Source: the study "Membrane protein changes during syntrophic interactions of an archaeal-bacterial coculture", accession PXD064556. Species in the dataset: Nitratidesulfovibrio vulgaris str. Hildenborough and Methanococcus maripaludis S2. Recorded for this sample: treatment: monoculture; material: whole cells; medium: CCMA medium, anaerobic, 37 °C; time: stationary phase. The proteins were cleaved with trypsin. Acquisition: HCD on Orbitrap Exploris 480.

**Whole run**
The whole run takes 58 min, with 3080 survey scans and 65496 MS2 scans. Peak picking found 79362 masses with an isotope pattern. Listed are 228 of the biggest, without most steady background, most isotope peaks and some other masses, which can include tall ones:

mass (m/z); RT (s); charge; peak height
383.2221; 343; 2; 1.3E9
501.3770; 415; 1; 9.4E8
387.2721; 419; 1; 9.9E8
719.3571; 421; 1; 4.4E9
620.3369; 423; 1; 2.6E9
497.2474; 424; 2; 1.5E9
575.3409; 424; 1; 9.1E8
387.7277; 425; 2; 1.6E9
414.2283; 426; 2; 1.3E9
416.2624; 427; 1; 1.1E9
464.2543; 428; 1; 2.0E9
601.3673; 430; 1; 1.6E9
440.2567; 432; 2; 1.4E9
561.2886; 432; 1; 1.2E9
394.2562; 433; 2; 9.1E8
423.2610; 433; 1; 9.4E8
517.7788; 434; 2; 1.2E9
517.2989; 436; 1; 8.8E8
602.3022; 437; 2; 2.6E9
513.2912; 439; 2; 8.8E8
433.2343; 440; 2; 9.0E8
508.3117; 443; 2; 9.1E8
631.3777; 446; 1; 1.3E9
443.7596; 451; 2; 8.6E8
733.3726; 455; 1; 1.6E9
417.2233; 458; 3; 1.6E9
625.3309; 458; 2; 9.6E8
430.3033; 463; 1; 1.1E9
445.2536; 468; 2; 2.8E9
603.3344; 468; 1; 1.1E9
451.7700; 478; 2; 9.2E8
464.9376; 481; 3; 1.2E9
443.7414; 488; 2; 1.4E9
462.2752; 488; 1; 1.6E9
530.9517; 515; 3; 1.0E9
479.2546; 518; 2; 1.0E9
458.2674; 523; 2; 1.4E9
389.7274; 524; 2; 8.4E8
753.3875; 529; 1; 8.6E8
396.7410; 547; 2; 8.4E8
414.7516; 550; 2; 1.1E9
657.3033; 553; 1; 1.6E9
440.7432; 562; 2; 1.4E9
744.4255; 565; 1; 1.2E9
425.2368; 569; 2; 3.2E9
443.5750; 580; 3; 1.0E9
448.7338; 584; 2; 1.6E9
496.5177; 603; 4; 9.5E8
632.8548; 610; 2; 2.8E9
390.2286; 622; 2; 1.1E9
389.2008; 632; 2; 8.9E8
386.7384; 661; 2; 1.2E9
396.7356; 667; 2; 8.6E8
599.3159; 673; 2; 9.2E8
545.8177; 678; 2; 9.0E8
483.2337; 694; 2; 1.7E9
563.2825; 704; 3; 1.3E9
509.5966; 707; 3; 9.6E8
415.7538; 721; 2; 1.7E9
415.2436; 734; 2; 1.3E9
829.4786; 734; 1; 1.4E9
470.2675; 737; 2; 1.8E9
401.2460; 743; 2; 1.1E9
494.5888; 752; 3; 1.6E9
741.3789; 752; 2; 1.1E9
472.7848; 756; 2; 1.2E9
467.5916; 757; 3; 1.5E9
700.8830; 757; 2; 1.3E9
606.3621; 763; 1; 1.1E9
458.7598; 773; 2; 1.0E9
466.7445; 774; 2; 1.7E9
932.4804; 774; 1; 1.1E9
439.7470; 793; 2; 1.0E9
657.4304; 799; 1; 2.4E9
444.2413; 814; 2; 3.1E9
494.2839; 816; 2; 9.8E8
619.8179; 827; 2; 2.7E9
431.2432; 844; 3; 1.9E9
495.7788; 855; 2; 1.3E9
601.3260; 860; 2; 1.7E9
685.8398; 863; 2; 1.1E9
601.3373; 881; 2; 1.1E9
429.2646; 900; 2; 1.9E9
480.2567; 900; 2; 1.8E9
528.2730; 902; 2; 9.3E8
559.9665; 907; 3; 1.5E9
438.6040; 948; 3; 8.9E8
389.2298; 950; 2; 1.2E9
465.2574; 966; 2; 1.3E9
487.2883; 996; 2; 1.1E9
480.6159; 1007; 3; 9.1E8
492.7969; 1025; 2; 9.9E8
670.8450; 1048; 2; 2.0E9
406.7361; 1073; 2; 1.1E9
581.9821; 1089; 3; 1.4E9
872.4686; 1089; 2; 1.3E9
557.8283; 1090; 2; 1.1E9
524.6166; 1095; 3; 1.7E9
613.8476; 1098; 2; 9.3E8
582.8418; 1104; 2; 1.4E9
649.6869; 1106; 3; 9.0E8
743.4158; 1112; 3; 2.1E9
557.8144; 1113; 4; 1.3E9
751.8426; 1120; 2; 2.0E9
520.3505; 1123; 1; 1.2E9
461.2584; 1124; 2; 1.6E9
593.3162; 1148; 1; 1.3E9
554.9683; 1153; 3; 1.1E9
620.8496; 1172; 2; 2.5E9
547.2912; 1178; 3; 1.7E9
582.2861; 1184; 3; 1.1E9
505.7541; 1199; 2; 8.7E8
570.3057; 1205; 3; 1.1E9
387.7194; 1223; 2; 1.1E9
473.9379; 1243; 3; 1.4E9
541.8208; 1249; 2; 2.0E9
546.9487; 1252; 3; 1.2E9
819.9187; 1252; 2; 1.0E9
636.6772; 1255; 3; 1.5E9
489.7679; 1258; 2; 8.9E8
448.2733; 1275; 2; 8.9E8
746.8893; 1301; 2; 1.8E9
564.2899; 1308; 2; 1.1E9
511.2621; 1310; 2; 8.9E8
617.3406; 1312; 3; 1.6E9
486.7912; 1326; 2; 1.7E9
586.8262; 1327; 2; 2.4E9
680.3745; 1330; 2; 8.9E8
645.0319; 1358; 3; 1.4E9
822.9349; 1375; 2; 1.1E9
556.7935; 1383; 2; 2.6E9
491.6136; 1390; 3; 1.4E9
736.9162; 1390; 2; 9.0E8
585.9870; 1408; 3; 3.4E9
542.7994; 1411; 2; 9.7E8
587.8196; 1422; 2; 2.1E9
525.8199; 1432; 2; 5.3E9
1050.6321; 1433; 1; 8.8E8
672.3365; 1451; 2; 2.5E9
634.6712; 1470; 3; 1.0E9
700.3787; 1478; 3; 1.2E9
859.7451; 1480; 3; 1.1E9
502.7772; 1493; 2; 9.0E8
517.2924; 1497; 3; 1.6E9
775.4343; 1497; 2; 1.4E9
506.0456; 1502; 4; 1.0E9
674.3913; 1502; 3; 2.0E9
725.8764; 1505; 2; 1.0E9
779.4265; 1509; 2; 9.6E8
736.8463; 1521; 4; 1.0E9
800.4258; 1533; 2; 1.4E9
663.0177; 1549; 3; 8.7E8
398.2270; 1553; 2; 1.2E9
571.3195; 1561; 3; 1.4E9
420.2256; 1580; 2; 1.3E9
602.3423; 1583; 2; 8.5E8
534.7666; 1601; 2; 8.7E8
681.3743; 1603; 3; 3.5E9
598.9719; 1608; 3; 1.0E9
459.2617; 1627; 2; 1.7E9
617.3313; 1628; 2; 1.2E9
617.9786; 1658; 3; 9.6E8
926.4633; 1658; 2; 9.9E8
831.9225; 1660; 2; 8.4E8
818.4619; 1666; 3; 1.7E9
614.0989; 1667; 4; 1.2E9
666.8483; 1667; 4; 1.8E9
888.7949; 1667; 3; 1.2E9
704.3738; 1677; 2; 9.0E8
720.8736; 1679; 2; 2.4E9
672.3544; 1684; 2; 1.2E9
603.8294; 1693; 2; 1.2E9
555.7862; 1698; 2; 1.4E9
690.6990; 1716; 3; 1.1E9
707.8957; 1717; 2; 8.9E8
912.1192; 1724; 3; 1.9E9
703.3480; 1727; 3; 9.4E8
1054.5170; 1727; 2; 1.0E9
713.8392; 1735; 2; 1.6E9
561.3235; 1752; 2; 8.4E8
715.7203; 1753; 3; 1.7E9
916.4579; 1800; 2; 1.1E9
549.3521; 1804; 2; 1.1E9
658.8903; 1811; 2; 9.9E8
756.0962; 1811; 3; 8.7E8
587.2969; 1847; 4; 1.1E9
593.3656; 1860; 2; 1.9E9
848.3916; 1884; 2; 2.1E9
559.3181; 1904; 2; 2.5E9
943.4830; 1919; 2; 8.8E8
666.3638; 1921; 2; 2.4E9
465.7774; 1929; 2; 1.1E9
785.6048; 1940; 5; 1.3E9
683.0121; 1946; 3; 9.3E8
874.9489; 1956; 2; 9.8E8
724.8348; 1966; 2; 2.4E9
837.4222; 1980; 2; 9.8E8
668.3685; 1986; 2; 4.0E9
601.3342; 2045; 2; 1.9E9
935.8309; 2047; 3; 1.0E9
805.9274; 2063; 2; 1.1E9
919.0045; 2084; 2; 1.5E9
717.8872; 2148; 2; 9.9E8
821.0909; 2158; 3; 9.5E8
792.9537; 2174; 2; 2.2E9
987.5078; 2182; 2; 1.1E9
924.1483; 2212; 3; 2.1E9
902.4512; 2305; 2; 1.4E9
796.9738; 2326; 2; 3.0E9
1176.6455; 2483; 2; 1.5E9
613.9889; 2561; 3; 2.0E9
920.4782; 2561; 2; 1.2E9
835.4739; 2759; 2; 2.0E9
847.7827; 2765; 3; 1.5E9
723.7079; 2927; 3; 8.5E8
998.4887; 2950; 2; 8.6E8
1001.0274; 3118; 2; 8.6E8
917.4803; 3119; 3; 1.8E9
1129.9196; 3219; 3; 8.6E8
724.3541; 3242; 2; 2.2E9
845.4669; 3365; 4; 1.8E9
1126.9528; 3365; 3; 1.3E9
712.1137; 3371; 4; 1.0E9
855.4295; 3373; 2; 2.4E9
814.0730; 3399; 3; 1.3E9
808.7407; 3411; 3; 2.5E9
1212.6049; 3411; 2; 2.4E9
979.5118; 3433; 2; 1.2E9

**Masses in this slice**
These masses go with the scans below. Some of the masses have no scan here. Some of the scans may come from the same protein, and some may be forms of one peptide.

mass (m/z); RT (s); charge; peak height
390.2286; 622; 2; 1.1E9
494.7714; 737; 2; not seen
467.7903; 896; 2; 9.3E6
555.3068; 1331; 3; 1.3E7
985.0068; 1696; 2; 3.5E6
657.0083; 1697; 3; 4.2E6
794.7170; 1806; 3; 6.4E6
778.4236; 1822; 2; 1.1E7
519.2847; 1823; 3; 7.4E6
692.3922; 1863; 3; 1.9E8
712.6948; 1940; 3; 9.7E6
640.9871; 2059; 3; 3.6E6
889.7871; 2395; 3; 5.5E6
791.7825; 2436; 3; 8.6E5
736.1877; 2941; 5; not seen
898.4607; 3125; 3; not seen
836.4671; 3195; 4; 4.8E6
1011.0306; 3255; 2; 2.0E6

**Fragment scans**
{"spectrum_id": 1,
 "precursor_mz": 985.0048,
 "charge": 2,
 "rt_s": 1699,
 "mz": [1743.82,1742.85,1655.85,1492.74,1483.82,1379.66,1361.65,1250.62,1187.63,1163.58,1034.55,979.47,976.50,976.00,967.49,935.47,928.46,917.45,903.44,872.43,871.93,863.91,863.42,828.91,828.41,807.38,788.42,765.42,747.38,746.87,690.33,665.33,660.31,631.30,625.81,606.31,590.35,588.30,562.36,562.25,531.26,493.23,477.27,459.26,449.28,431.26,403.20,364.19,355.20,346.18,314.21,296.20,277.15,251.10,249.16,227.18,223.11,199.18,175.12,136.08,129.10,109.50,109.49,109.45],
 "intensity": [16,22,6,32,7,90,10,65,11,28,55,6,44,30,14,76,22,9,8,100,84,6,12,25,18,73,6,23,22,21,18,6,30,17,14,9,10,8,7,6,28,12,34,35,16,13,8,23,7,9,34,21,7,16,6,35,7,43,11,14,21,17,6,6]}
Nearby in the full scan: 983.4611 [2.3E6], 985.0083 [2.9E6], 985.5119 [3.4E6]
Putative peptide: IISYIESEVKFEQNNR (secure, 99%)
Protein: Tetrahydromethanopterin:alpha-L-glutamate ligase (mptN, Q6LZC7)
Peak identities: 872.43: y(14)++ isotope, 1379.66: y(11)+, 871.93: y(14)++, 935.47: b(8)+, 807.38: y(6)+, 1250.62: y(10)+, 1034.55: b(9)+, 976.50: precursor-NH3++, 199.18: a(2)+, 227.18: b(2)+, 459.26: b(4)-H2O+, 314.21: b(3)+, 477.27: b(4)+, 1492.74: y(12)+, 976.00: precursor-H2O++, 660.31: y(5)+, 531.26: y(4)+, 1163.58: y(9)+, 828.91: y(13)++ isotope, 364.19: ISY internal, 747.38: y(12)++ isotope, 928.46: y(15)++, 1742.85: y(14)+, 296.20: b(3)-H2O+, 746.87: y(12)++, 690.33: y(11)++, 828.41: y(13)++, 449.28: a(4)+, 251.10: SY internal, 136.08: imm. Y, 625.81: y(10)++, 493.23: SYIE internal, 175.12: y(1)+, 590.35: b(5)+, 1361.65: y(11)-H2O+, 346.18: ISY-H2O internal, 403.20: y(3)+, 223.11: SY-CO internal, 562.36: a(5)+, 277.15: YI internal, 788.42: b(7)-H2O+, 249.16: YI-CO internal

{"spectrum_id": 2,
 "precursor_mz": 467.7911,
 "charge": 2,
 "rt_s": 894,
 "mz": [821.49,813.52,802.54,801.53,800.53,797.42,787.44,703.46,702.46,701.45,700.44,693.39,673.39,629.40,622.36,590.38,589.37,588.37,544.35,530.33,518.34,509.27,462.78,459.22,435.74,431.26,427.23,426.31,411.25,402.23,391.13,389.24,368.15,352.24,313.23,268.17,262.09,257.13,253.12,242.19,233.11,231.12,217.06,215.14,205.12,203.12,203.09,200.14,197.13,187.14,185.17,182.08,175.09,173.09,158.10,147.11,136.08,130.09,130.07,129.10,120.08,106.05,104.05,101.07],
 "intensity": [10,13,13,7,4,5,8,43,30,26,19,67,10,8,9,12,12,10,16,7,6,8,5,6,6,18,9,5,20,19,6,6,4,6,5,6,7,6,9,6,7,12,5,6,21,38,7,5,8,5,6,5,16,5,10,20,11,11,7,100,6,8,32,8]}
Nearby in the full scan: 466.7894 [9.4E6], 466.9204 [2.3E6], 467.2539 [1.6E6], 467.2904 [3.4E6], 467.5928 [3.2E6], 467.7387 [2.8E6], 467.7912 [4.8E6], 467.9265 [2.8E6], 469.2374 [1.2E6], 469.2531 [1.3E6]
Putative peptide: LKALNTFK (secure, 99%)
Protein: Tetrahydromethanopterin:alpha-L-glutamate ligase (mptN, Q6LZC7)
Peak identities: 129.10: y(1)-H2O+, 693.39: y(6)+, 147.11: y(1)+, 411.25: y(7)++, 130.09: y(1)-NH3+, 821.49: y(7)+, 622.36: y(5)+, 509.27: y(4)+, 242.19: b(2)+, 120.08: imm. F, 313.23: b(3)+, 426.31: b(4)+
Further peaks fit a co-eluting peptide: MAEGAQLAVKPSAK, charge 3, m/z 467.59; its peaks: 203.09: b(2)+, 402.23: y(4)+, 530.33: y(5)+, 629.40: y(6)+, 700.44: y(7)+, 813.52: y(8)+

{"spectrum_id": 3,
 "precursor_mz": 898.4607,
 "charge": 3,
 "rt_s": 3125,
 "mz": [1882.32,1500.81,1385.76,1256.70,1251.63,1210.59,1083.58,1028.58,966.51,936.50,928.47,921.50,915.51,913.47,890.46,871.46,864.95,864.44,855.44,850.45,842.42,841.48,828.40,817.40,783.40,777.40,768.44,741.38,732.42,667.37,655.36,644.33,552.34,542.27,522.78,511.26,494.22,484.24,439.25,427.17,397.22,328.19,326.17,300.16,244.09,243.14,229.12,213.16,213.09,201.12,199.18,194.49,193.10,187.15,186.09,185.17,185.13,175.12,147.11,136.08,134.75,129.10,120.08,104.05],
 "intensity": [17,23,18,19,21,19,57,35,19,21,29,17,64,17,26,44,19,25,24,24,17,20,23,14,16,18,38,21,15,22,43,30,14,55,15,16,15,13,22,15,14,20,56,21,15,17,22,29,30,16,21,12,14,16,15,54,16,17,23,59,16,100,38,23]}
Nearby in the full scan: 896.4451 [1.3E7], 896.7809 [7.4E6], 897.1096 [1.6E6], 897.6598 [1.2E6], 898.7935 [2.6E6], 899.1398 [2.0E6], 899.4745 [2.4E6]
Putative peptide: no reliable match
Several fragments fit a peptide of similar m/z: VLDSNPDIIIDDGADLIFLIHTER, charge 3, m/z 898.80; its peaks: 175.12: y(1)+, 213.16: b(2)+, 328.19: b(3)+, 655.36: y(5)+, 768.44: y(6)+, 915.51: y(7)+, 1256.70: y(10)+

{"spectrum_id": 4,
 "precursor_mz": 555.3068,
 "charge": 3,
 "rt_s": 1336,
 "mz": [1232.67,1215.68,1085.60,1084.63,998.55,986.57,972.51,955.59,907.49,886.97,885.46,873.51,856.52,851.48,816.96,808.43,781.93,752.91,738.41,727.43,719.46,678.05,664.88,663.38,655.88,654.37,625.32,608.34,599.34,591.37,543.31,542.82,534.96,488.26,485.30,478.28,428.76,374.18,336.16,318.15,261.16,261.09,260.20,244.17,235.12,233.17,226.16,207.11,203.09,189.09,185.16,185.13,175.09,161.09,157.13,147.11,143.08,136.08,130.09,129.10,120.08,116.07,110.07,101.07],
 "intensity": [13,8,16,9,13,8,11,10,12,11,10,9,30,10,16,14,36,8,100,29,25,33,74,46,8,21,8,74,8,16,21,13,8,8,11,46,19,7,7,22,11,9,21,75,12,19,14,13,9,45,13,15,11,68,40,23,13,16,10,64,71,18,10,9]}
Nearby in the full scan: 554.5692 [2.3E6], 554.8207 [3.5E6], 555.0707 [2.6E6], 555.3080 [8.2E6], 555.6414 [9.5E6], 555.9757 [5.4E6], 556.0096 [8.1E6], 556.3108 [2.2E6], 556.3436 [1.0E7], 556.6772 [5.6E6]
Putative peptide: TSFLMEVHKIPHPK (secure, 99%)
Protein: Tetrahydromethanopterin:alpha-L-glutamate ligase (mptN, Q6LZC7)
Peak identities: 738.41: y(12)++, 244.17: y(2)+, 608.34: y(10)++, 664.88: y(11)++, 120.08: imm. F, 161.09: a(2)+, 129.10: y(1)-H2O+, 478.28: y(4)+, 189.09: b(2)+, 781.93: y(13)++, 856.52: y(7)+, 719.46: y(6)+, 147.11: y(1)+, 318.15: b(3)-H2O+, 428.76: y(7)++, 233.17: FL-CO internal, 591.37: y(5)+, 226.16: y(2)-H2O+, 542.82: y(9)++, 235.12: PH internal, 261.16: FL internal, 130.09: y(1)-NH3+, 955.59: y(8)+, 110.07: imm. H, 261.09: ME internal, 1084.63: y(9)+, 655.88: y(11)-H2O++, 1215.68: y(10)+, 599.34: y(10)-H2O++, 374.18: LME internal, 336.16: b(3)+

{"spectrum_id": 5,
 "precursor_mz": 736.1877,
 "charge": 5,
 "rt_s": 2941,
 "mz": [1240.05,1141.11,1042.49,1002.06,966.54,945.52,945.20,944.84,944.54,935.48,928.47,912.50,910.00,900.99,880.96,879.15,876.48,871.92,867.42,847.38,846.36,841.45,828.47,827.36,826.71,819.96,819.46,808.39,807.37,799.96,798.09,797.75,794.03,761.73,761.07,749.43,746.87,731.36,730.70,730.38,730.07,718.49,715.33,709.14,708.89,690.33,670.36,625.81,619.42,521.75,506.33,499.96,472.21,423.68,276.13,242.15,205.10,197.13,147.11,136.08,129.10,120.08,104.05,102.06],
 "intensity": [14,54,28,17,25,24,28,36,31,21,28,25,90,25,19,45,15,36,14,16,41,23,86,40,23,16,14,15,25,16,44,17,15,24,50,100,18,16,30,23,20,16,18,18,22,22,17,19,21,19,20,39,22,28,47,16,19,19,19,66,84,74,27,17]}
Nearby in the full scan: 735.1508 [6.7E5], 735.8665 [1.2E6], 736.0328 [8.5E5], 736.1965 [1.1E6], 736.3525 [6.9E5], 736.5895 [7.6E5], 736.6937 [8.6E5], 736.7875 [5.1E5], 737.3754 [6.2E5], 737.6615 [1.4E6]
Compared with scan 1, the neutral mass is about 1707.91 Da heavier. The peaks in common include scan 1's y(6)+, y(10)++, y(11)++, y(12)++, y(14)++ and y(15)++.
Putative peptide: MEKNDIDPVIIQPSKIISYIESEVKFEQNNR (probable, 90%)
Protein: Tetrahydromethanopterin:alpha-L-glutamate ligase (mptN, Q6LZC7)
Peak identities: 120.08: imm. F, 136.08: imm. Y, 1141.11: y(19)++, 761.07: y(19)+++, 879.15: y(22)+++, 846.36: b(7)+, 871.92: y(14)++, 1042.49: b(9)+, 423.68: b(7)++, 928.47: y(15)++, 104.05: imm. M, 807.37: y(6)+, 841.45: y(21)+++, 472.21: b(8)++, 690.33: y(11)++, 935.48: y(7)+, 521.75: b(9)++, 625.81: y(10)++, 746.87: y(12)++, 102.06: imm. E

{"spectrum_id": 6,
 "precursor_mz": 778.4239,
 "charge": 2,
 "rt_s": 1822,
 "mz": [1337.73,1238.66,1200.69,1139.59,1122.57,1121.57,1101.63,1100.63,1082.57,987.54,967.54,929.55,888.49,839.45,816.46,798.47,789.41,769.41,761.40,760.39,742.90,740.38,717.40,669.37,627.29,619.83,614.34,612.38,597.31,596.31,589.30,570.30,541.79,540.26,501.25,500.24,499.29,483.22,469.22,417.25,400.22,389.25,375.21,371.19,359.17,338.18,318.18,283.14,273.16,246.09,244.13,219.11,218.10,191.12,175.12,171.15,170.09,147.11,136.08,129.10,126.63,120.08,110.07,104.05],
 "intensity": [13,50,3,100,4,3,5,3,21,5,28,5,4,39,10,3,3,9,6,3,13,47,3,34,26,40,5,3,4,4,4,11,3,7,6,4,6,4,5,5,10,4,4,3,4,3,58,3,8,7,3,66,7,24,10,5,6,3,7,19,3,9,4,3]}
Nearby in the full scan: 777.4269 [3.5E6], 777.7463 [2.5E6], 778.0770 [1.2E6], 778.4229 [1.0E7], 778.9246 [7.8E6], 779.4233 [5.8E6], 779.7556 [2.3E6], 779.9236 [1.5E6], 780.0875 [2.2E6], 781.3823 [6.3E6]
Putative peptide: AFVVGDKVISAMYR (secure, 99%)
Protein: Tetrahydromethanopterin:alpha-L-glutamate ligase (mptN, Q6LZC7)
Peak identities: 1139.59: y(10)+, 219.11: b(2)+, 318.18: b(3)+, 1238.66: y(11)+, 740.38: y(6)+, 619.83: y(11)++, 839.45: y(7)+, 669.37: y(12)++, 967.54: y(8)+, 627.29: y(5)+, 191.12: a(2)+, 1082.57: y(9)+, 742.90: y(13)++, 1337.73: y(12)+, 570.30: y(10)++, 816.46: b(8)+, 400.22: b(8)-NH3++, 175.12: y(1)+, 120.08: imm. F, 769.41: precursor-H2O++, 136.08: imm. Y, 540.26: y(4)+, 929.55: b(9)+, 417.25: b(4)+, 469.22: y(3)+, 589.30: b(6)+, 389.25: a(4)+, 1122.57: y(10)-NH3+, 371.19: VVGD internal, 541.79: y(9)++, 717.40: b(7)+, 244.13: DK internal, 104.05: imm. M, 338.18: y(2)+

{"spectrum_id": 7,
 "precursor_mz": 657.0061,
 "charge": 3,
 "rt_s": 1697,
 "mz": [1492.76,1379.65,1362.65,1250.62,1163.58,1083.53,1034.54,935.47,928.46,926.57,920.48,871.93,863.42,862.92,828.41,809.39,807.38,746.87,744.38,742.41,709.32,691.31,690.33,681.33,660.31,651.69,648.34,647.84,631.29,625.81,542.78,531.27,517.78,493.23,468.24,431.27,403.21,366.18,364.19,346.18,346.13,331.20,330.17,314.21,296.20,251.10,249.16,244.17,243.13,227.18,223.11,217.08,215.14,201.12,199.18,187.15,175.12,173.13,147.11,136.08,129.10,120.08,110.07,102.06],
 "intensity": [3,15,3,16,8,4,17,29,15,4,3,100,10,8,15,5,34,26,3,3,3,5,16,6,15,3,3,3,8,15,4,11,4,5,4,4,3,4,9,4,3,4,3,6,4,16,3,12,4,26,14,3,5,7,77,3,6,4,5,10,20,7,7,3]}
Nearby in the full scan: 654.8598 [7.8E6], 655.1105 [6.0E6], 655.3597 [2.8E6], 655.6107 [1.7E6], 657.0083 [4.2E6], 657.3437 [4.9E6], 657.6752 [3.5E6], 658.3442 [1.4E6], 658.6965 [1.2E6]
The same neutral mass as scan 1, at another charge and at about the same time. The peaks in common include that scan's y(10)+, y(10)++, y(11)+, y(11)++, y(12)++, y(13)++, y(14)++ and y(15)++.
Putative peptide: IISYIESEVKFEQNNR (secure, 99%)
Protein: Tetrahydromethanopterin:alpha-L-glutamate ligase (mptN, Q6LZC7)
Peak identities: 871.93: y(14)++, 199.18: a(2)+, 807.38: y(6)+, 935.47: b(8)+, 227.18: b(2)+, 746.87: y(12)++, 1034.54: b(9)+, 251.10: SY internal, 690.33: y(11)++, 1250.62: y(10)+, 1379.65: y(11)+, 660.31: y(5)+, 928.46: y(15)++, 828.41: y(13)++, 625.81: y(10)++, 223.11: SY-CO internal, 531.27: y(4)+, 863.42: y(14)-NH3++, 136.08: imm. Y, 364.19: ISY internal, 1163.58: y(9)+, 862.92: y(14)-H2O++, 120.08: imm. F, 201.12: IS internal, 314.21: b(3)+, 681.33: y(11)-H2O++, 175.12: y(1)+, 215.14: IE-CO internal, 243.13: IE internal, 296.20: b(3)-H2O+, 173.13: IS-CO internal, 517.78: y(8)++, 346.18: ISY-H2O internal, 468.24: y(7)++, 403.21: y(3)+, 346.13: ESE internal, 217.08: ES internal, 102.06: imm. E, 330.17: IES internal

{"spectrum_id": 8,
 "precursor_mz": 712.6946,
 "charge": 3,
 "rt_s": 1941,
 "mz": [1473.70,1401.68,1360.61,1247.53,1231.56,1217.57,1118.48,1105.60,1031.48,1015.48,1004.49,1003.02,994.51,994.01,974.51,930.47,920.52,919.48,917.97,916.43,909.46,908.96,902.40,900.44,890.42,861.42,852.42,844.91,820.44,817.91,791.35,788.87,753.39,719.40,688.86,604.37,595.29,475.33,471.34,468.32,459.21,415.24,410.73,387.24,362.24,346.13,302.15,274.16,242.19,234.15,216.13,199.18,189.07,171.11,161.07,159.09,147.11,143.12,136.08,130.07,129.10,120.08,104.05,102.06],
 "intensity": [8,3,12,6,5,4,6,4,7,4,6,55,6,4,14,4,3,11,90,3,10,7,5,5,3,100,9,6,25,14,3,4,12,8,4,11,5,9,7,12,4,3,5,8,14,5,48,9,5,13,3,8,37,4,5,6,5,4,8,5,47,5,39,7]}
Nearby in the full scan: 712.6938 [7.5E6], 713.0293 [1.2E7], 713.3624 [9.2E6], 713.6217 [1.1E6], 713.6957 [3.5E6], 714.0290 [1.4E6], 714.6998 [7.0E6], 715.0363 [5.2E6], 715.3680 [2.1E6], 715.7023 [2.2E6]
Putative peptide: MGIISEERDWVTDELKSK (secure, 99%)
Protein: Tetrahydromethanopterin:alpha-L-glutamate ligase (mptN, Q6LZC7)
Peak identities: 861.42: y(14)++, 917.97: y(15)++, 1003.02: y(17)++, 302.15: b(3)+, 129.10: y(1)-H2O+, 104.05: imm. M, 189.07: b(2)+, 820.44: y(7)+, 974.51: y(16)++, 362.24: y(3)+, 817.91: y(13)++, 234.15: y(2)+, 753.39: y(12)++, 604.37: y(5)+, 909.46: y(15)-NH3++, 475.33: y(4)+, 852.42: y(14)-H2O++, 274.16: a(3)+, 719.40: y(6)+, 387.24: a(4)+, 102.06: imm. E, 908.96: y(15)-H2O++, 1031.48: b(9)+, 994.51: y(17)-NH3++, 159.09: imm. W, 161.07: a(2)+, 242.19: LK internal, 147.11: y(1)+, 346.13: SEE internal, 410.73: y(7)++, 688.86: y(11)++, 171.11: GI internal, 143.12: GI-CO internal, 1217.57: b(10)+, 1105.60: y(9)+, 459.21: ISEE internal, 994.01: y(17)-H2O++, 216.13: y(2)-H2O+, 415.24: b(4)+

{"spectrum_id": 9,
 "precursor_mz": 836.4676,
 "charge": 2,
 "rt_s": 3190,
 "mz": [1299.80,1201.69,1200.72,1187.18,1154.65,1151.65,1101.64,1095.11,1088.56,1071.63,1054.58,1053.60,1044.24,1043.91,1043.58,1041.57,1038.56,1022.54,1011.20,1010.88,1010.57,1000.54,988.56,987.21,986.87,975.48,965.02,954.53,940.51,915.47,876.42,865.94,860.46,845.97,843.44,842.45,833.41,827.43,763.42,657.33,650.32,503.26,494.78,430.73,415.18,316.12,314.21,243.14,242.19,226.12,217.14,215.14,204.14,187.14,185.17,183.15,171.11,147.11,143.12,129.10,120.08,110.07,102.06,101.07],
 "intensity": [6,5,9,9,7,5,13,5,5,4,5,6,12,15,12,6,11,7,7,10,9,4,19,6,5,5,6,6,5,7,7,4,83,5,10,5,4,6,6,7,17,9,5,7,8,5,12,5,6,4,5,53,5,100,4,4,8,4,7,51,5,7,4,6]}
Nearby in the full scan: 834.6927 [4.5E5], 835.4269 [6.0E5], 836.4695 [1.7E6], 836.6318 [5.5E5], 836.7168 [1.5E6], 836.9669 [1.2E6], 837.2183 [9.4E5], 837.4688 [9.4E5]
Putative peptide: TIVAEDVNKALIAADK isolated at M+1 (outside chance, 30%)
Protein: Tetrahydromethanopterin:alpha-L-glutamate ligase (mptN, Q6LZC7), if the peptide is right
Peak identities: 187.14: a(2)+, 215.14: b(2)+, 129.10: y(1)-H2O+, 314.21: b(3)+, 1154.65: b(11)+, 1041.57: b(10)+, 316.12: AED internal, 147.11: y(1)+, 102.06: imm. E

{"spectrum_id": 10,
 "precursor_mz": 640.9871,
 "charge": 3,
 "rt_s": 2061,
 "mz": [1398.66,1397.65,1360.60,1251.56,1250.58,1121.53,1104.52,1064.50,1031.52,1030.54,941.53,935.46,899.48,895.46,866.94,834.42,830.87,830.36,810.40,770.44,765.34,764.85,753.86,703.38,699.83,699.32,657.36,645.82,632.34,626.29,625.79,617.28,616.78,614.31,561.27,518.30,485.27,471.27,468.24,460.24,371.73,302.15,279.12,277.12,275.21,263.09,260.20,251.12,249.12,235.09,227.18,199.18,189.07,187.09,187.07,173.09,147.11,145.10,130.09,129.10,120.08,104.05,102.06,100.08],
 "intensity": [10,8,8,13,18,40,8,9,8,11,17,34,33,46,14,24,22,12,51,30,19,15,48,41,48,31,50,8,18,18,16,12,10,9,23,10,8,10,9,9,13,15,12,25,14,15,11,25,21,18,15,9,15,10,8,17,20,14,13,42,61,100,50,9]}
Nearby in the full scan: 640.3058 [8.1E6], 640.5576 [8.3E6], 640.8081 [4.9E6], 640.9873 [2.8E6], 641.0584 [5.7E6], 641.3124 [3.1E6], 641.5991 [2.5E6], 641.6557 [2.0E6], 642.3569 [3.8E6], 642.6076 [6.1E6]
Compared with scan 8, this peptide measures about 215.12 Da lighter. Shared peaks include that scan's b(2)+, b(3)+ and y(1)+. Moved by the same mass, divided by the ion's charge: scan 8's y(4)+ to 260.20 (y(2)+ here), y(12)++ to 645.82 (y(10)++ here), y(14)++ to 753.86 (y(12)++ here), y(15)++ to 810.40 (y(13)++ here), y(16)++ to 866.94 (y(14)++ here).
Putative peptide: MGIISEERDWVTDELK (probable, 90%)
Protein: Tetrahydromethanopterin:alpha-L-glutamate ligase (mptN, Q6LZC7)
Peak identities: 104.05: imm. M, 810.40: y(13)++, 102.06: imm. E, 753.86: y(12)++, 895.46: y(15)++, 129.10: y(1)-H2O+, 147.11: y(1)+, 302.15: b(3)+, 189.07: b(2)+, 866.94: y(14)++, 130.09: y(1)-NH3+, 260.20: y(2)+, 645.82: y(10)++
Further peaks fit a co-eluting peptide: ATLKENLEMMFEGETMANNEKK, charge 4, m/z 640.31; its peaks: 173.09: b(2)+, 275.21: y(2)+, 518.30: y(4)+, 632.34: y(5)+, 657.36: b(6)+, 703.38: y(6)+, 770.44: b(7)+, 834.42: y(7)+, 899.48: b(8)+, 935.46: y(8)+, 1064.50: y(9)+, 1121.53: y(10)+, 1397.65: y(12)+

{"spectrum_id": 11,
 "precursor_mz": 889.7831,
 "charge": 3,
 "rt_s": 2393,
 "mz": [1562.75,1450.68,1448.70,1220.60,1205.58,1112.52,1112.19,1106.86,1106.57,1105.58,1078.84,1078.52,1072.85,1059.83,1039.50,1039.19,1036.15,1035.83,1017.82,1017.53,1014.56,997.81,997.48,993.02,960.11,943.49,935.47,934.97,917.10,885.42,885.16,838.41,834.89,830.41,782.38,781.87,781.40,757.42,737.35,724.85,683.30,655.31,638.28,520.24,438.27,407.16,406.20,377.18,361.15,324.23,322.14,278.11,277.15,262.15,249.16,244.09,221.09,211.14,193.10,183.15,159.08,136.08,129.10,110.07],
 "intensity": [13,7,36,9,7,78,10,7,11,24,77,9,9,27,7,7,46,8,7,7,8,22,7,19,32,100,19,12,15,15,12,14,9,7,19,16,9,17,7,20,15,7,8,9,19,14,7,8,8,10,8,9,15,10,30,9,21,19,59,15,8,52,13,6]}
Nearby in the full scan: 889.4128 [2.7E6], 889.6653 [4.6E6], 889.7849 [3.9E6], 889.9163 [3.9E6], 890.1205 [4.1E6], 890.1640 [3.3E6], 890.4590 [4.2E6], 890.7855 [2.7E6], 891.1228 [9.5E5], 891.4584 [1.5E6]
Putative peptide: YLENYVPIINPMDGIENAGNKFR (secure, 99%)
Protein: Tetrahydromethanopterin:alpha-L-glutamate ligase (mptN, Q6LZC7)
Peak identities: 943.49: y(17)++, 136.08: imm. Y, 1448.70: y(13)+, 249.16: a(2)+, 724.85: y(13)++, 993.02: y(18)++, 935.47: y(8)+, 782.38: b(6)+, 438.27: PIIN internal, 781.87: y(14)++, 277.15: b(2)+, 683.30: b(5)+, 838.41: y(15)++, 407.16: ENY internal, 1562.75: b(13)+, 934.97: y(17)-NH3++, 324.23: PII internal, 520.24: b(4)+, 1220.60: y(11)+, 377.18: NYV internal, 406.20: b(3)+, 655.31: a(5)+

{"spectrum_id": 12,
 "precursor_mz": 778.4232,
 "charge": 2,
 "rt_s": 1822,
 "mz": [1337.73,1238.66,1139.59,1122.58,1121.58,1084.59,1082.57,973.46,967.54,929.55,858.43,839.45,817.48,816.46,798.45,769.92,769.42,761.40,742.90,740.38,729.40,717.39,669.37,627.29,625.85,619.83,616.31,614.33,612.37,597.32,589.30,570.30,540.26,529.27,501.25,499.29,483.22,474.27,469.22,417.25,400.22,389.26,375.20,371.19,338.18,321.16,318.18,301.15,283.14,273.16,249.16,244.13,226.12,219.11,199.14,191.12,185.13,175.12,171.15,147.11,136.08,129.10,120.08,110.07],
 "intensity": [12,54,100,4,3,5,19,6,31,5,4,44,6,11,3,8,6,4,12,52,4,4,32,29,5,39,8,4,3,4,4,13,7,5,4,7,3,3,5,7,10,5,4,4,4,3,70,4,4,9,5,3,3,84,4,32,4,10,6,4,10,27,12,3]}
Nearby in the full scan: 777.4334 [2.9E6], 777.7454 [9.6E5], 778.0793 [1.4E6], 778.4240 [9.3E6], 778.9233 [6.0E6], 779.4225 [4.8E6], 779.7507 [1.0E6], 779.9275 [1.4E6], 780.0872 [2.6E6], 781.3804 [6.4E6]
The same precursor as scan 6 and at about the same time. Shared peaks include that scan's y(9)+, y(10)+, y(10)++, y(11)+, y(11)++, y(12)+, y(12)++ and y(13)++.
Putative peptide: AFVVGDKVISAMYR (secure, 99%)
Protein: Tetrahydromethanopterin:alpha-L-glutamate ligase (mptN, Q6LZC7)
Peak identities: 1139.59: y(10)+, 219.11: b(2)+, 318.18: b(3)+, 1238.66: y(11)+, 740.38: y(6)+, 839.45: y(7)+, 619.83: y(11)++, 669.37: y(12)++, 191.12: a(2)+, 967.54: y(8)+, 627.29: y(5)+, 1082.57: y(9)+, 570.30: y(10)++, 120.08: imm. F, 742.90: y(13)++, 1337.73: y(12)+, 816.46: b(8)+, 175.12: y(1)+, 400.22: b(8)-NH3++, 136.08: imm. Y, 769.92: precursor-H2O++ isotope, 540.26: y(4)+, 417.25: b(4)+, 769.42: precursor-H2O++, 171.15: VV-CO internal, 469.22: y(3)+, 929.55: b(9)+, 389.26: a(4)+, 589.30: b(6)+, 301.15: GDK internal, 371.19: VVGD internal, 199.14: VV internal, 717.39: b(7)+, 1122.58: y(10)-H2O+ isotope, 338.18: y(2)+, 798.45: b(8)-H2O+, 321.16: y(2)-NH3+, 474.27: b(5)+, 1121.58: y(10)-H2O+, 244.13: DK internal

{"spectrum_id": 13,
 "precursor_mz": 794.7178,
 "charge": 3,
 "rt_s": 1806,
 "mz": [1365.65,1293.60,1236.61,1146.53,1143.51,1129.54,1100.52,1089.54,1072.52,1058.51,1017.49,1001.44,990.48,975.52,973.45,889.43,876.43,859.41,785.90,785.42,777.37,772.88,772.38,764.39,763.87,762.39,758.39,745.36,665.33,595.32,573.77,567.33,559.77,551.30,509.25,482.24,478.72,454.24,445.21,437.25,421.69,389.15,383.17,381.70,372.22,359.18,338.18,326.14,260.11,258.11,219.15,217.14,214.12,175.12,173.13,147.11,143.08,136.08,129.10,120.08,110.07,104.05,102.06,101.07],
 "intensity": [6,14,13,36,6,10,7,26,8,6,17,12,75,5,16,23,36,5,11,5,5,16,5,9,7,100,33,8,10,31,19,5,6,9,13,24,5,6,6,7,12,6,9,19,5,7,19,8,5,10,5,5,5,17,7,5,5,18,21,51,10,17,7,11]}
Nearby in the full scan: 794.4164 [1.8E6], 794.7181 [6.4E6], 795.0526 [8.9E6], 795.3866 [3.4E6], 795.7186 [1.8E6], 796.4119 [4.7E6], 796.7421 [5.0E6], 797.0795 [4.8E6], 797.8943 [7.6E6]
Putative peptide: STHGVIYMQEFVNNPNNVYR (secure, 99%)
Protein: Tetrahydromethanopterin:alpha-L-glutamate ligase (mptN, Q6LZC7)
Peak identities: 762.39: y(6)+, 990.48: y(8)+, 120.08: imm. F, 1146.53: b(10)+, 876.43: y(7)+, 758.39: b(7)+, 595.32: b(6)+, 1089.54: y(9)+, 482.24: b(5)+, 889.43: b(8)+, 573.77: b(10)++, 381.70: y(6)++, 338.18: y(2)+, 136.08: imm. Y, 175.12: y(1)+, 1017.49: b(9)+, 104.05: imm. M, 973.45: b(17)++, 1293.60: b(11)+, 509.25: b(9)++, 1236.61: y(10)+, 101.07: imm. Q, 258.11: QE internal, 665.33: y(5)+, 110.07: imm. H, 383.17: b(4)+, 551.30: y(4)+, 745.36: y(6)-NH3+, 326.14: b(3)+, 1072.52: y(9)-NH3+, 102.06: imm. E, 437.25: y(3)+, 1365.65: y(11)+, 454.24: a(5)+, 260.11: MQ internal, 214.12: VN internal, 859.41: b(15)++, 567.33: a(6)+

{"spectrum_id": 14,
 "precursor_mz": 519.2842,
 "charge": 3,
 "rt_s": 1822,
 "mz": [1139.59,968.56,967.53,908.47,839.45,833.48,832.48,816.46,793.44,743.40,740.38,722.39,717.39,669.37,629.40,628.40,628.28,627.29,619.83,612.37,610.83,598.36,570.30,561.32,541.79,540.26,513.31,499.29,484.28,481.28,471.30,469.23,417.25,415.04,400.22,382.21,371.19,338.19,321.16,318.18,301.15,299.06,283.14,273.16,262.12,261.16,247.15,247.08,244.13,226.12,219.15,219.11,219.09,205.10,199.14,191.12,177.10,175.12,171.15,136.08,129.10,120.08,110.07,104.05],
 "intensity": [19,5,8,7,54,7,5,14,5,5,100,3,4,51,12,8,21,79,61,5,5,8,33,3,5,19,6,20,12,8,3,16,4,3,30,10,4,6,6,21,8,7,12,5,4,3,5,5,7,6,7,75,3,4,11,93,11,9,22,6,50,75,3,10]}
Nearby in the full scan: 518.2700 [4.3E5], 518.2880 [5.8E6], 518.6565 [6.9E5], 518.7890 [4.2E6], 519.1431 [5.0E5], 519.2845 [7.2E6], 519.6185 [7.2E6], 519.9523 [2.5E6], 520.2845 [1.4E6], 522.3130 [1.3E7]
The same neutral mass as scan 12, in a different charge state and at about the same time. The peaks in common include scan 12's y(5)+, y(6)+, y(7)+, y(8)+, y(10)+, y(10)++, y(11)++ and y(12)++.
Putative peptide: AFVVGDKVISAMYR (secure, 99%)
Protein: Tetrahydromethanopterin:alpha-L-glutamate ligase (mptN, Q6LZC7)
Peak identities: 740.38: y(6)+, 191.12: a(2)+, 627.29: y(5)+, 120.08: imm. F, 219.11: b(2)+, 619.83: y(11)++, 839.45: y(7)+, 669.37: y(12)++, 570.30: y(10)++, 400.22: b(8)-NH3++, 171.15: VV-CO internal, 318.18: b(3)+, 1139.59: y(10)+, 540.26: y(4)+, 469.23: y(3)+, 816.46: b(8)+, 484.28: y(8)++, 199.14: VV internal, 104.05: imm. M, 175.12: y(1)+, 967.53: y(8)+, 301.15: GDK internal, 219.15: FV-CO internal, 244.13: DK internal, 338.19: y(2)+, 321.16: y(2)-NH3+, 136.08: imm. Y, 247.15: FV internal, 610.83: y(11)-H2O++, 541.79: y(9)++, 262.12: y(4)-NH3++, 371.19: VVGD internal, 417.25: b(4)+, 717.39: b(7)+

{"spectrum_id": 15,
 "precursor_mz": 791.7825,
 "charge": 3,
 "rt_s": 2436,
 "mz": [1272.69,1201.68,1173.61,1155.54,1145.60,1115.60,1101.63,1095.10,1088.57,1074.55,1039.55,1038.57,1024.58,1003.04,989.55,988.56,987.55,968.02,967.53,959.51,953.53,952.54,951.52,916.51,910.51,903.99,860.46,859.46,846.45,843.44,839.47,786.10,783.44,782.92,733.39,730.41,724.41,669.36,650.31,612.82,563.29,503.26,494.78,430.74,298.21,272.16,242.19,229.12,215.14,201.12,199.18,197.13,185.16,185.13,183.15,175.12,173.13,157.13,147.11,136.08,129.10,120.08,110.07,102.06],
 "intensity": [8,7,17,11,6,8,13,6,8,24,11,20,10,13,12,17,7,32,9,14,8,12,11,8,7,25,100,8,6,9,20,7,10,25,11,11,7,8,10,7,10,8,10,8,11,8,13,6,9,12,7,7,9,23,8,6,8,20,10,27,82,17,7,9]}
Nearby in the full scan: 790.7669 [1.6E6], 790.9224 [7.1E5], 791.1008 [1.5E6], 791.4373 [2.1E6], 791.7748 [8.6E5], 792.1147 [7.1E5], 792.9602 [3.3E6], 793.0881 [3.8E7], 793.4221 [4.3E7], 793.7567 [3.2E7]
Putative peptide: ALIAADKFEDVVLKPLFGNQGK (secure, 99%)
Protein: Tetrahydromethanopterin:alpha-L-glutamate ligase (mptN, Q6LZC7)
Peak identities: 860.46: y(8)+, 129.10: y(1)-H2O+, 1074.55: b(10)+, 185.13: b(2)+, 157.13: a(2)+, 1038.57: y(19)++, 120.08: imm. F, 988.56: y(9)+, 1173.61: b(11)+, 959.51: b(9)+, 242.19: LK internal, 1003.04: y(18)++, 1101.63: y(10)+, 730.41: y(20)+++, 298.21: b(3)+, 494.78: y(9)++, 147.11: y(1)+, 843.44: y(8)-NH3+, 967.53: y(17)++, 102.06: imm. E, 503.26: y(5)+, 1272.69: b(12)+, 430.74: y(8)++, 786.10: precursor-NH3+++, 1095.10: y(20)++

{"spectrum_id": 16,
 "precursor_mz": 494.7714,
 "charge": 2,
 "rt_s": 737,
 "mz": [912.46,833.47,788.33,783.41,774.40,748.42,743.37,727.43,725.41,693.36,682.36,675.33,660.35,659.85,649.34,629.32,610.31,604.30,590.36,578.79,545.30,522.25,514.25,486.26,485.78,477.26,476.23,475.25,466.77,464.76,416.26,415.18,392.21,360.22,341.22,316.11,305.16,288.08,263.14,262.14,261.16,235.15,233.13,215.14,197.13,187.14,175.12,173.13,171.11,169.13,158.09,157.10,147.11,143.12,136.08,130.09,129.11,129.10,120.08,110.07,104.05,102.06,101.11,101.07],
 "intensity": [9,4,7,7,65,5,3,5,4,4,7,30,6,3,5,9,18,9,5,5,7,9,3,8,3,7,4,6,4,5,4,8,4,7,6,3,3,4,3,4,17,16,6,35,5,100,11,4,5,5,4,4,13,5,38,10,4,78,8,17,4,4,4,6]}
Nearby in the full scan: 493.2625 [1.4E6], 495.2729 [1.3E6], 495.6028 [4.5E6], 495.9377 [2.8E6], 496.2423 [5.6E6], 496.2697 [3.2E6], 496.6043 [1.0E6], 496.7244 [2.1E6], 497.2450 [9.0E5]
Putative peptide: TIVAEDVNK (secure, 99%)
Protein: Tetrahydromethanopterin:alpha-L-glutamate ligase (mptN, Q6LZC7)
Peak identities: 187.14: a(2)+, 129.10: y(1)-H2O+, 774.40: y(7)+, 215.14: b(2)+, 675.33: y(6)+, 261.16: y(2)+, 147.11: y(1)+, 130.09: y(1)-NH3+, 604.30: y(5)+, 629.32: b(6)+, 486.26: precursor-NH3++, 415.18: VAED internal, 360.22: y(3)+, 475.25: y(4)+, 171.11: VA internal, 143.12: VA-CO internal, 197.13: b(2)-H2O+, 102.06: imm. E, 101.11: imm. K, 316.11: AED internal
Further peaks fit a co-eluting peptide: VKTLMETHEQIR, charge 3, m/z 495.60; its peaks: 175.12: y(1)+, 545.30: y(4)+, 682.36: y(5)+, 783.41: y(6)+, 912.46: y(7)+

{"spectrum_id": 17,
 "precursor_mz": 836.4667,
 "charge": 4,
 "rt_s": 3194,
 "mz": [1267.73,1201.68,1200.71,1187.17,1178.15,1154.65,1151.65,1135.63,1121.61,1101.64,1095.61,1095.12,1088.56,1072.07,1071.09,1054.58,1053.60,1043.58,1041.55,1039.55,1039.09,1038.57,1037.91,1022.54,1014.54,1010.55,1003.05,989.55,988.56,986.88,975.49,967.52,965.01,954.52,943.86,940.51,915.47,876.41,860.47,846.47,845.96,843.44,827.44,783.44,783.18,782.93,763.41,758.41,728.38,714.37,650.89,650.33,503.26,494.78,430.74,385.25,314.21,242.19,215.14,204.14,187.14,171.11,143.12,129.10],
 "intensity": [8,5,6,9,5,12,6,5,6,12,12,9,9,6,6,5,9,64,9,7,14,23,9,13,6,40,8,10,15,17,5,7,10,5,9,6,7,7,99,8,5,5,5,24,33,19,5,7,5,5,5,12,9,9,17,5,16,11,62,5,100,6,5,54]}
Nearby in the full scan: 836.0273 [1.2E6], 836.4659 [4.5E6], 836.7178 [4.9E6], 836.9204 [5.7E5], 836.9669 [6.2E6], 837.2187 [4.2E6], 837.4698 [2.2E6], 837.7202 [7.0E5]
Compared with scan 15, this peptide measures about 969.51 Da heavier. The peaks in common include scan 15's y(8)++, y(9)+, y(9)++, y(10)+, y(17)++, y(18)++, y(19)++ and y(20)++. Shifted by that mass: scan 15's b(2)+ to 1154.65 (b(11)+ here), b(3)+ to 1267.73 (b(12)+ here).
Putative peptide: TIVAEDVNKALIAADKFEDVVLKPLFGNQGK (secure, 99%)
Protein: Tetrahydromethanopterin:alpha-L-glutamate ligase (mptN, Q6LZC7)
Peak identities: 187.14: a(2)+, 860.47: y(8)+, 1043.58: y(29)+++, 215.14: b(2)+, 129.10: y(1)-H2O+, 1010.55: y(28)+++, 783.18: y(29)++++ isotope, 783.44: y(29)++++ 2nd isotope, 1038.57: y(19)++, 782.93: y(29)++++, 430.74: y(8)++, 986.88: y(27)+++, 314.21: b(3)+, 988.56: y(9)+, 1022.54: b(19)++, 1154.65: b(11)+, 650.33: y(6)+, 1101.64: y(10)+, 242.19: LK internal, 965.01: b(18)++, 494.78: y(9)++, 503.26: y(5)+, 1041.55: b(10)+, 1095.12: y(20)++, 943.86: y(26)+++, 1187.17: y(22)++, 1003.05: y(18)++, 846.47: y(15)++ isotope, 1267.73: b(12)+, 967.52: y(17)++, 1072.07: b(20)++, 1121.61: b(21)++, 1151.65: y(21)++, 171.11: VA internal, 1200.71: y(11)+, 728.38: b(7)+, 845.96: y(15)++, 204.14: y(2)+, 763.41: y(7)+, 843.44: y(8)-NH3+, 1178.15: b(22)++, 385.25: b(4)+, 143.12: VA-CO internal

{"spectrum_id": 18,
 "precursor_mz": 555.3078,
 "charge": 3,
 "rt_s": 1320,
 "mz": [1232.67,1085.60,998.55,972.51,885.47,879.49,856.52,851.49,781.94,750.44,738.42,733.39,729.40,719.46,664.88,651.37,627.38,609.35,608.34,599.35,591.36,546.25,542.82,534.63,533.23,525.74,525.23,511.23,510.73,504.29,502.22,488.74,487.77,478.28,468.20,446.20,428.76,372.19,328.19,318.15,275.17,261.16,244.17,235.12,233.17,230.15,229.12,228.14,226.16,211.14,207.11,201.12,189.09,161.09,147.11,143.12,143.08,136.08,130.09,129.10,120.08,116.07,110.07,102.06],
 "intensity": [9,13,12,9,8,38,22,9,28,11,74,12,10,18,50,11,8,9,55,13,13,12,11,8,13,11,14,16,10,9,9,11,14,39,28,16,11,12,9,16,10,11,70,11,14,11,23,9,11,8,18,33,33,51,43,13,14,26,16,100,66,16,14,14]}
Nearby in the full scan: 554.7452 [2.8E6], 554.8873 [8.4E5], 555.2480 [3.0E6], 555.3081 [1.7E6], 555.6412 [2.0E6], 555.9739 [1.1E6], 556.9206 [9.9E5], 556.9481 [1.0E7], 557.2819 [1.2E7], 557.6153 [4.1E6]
The same precursor as scan 4 and at about the same time. Shared peaks include that scan's y(6)+, y(7)+, y(7)++, y(9)++, y(10)++, y(11)++, y(12)++ and y(13)++.
Putative peptide: TSFLMEVHKIPHPK (secure, 99%)
Protein: Tetrahydromethanopterin:alpha-L-glutamate ligase (mptN, Q6LZC7)
Peak identities: 129.10: y(1)-H2O+, 738.42: y(12)++, 244.17: y(2)+, 120.08: imm. F, 608.34: y(10)++, 161.09: a(2)+, 664.88: y(11)++, 147.11: y(1)+, 478.28: y(4)+, 201.12: EV-CO internal, 189.09: b(2)+, 781.94: y(13)++, 229.12: EV internal, 856.52: y(7)+, 719.46: y(6)+, 130.09: y(1)-NH3+, 318.15: b(3)-H2O+, 102.06: imm. E, 233.17: FL-CO internal, 110.07: imm. H, 591.36: y(5)+, 542.82: y(9)++, 428.76: y(7)++, 226.16: y(2)-H2O+, 261.16: FL internal, 729.40: y(12)-H2O++, 211.14: IP internal

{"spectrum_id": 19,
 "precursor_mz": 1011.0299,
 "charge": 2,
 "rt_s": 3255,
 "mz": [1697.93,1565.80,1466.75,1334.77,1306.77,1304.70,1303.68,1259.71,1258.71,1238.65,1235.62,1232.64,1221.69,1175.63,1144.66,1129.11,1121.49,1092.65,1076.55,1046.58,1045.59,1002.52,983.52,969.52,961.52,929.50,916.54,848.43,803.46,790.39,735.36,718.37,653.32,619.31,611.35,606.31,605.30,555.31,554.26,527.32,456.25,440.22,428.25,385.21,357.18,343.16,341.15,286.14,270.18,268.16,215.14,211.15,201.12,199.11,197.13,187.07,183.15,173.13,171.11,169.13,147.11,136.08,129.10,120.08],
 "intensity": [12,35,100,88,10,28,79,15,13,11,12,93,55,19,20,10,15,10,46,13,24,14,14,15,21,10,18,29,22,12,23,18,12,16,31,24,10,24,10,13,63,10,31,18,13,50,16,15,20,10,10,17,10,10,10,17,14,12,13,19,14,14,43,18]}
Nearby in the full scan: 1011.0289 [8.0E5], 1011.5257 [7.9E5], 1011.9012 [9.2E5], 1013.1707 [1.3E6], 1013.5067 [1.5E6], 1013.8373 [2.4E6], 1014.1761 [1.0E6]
Putative peptide: DAVGLVYAGVDILESSDGLK (secure, 99%)
Protein: Tetrahydromethanopterin:alpha-L-glutamate ligase (mptN, Q6LZC7)
Peak identities: 1466.75: y(14)+, 1232.64: y(12)+, 1303.68: y(13)+, 456.25: b(5)+, 343.16: b(4)+, 1076.55: y(10)+, 129.10: y(1)-H2O+, 1565.80: y(15)+, 428.25: a(5)+, 848.43: y(8)+, 606.31: y(6)+, 555.31: b(6)+, 735.36: y(7)+, 961.52: y(9)+, 270.18: VGL internal, 1175.63: y(11)+, 385.21: GVDI internal, 718.37: b(7)+, 187.07: b(2)+, 286.14: b(3)+, 147.11: y(1)+, 1002.52: precursor-NH3++, 136.08: imm. Y, 527.32: a(6)+, 171.11: AV internal

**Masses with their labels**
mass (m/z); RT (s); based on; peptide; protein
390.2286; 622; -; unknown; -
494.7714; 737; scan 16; TIVAEDVNK; mptN
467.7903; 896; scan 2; LKALNTFK; mptN
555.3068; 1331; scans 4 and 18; TSFLMEVHKIPHPK; mptN
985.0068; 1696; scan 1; IISYIESEVKFEQNNR; mptN
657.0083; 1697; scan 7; IISYIESEVKFEQNNR; mptN
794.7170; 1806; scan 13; STHGVIYMQEFVNNPNNVYR; mptN
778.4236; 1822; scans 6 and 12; AFVVGDKVISAMYR; mptN
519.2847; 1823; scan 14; AFVVGDKVISAMYR; mptN
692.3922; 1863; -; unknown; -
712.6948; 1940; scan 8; MGIISEERDWVTDELKSK; mptN
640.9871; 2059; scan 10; MGIISEERDWVTDELK; mptN
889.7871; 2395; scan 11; YLENYVPIINPMDGIENAGNKFR; mptN
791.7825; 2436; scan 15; ALIAADKFEDVVLKPLFGNQGK; mptN
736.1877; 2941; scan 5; MEKNDIDPVIIQPSKIISYIESEVKFEQNNR; mptN
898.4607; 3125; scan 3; unknown; -
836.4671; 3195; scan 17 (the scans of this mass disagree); TIVAEDVNKALIAADKFEDVVLKPLFGNQGK; mptN
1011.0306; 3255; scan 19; DAVGLVYAGVDILESSDGLK; mptN

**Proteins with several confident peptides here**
- Scans 1, 2, 4, 5, 6, 7, 8, 10, 11, 12, 13, 14, 15, 16, 17, 18 and 19: 13 peptides of Tetrahydromethanopterin:alpha-L-glutamate ligase (mptN, Q6LZC7). These scans cover residues 3-51, 79-146, 160-187, 191-204 and 237-256 of its 292 residues. Scan 9 may belong here too.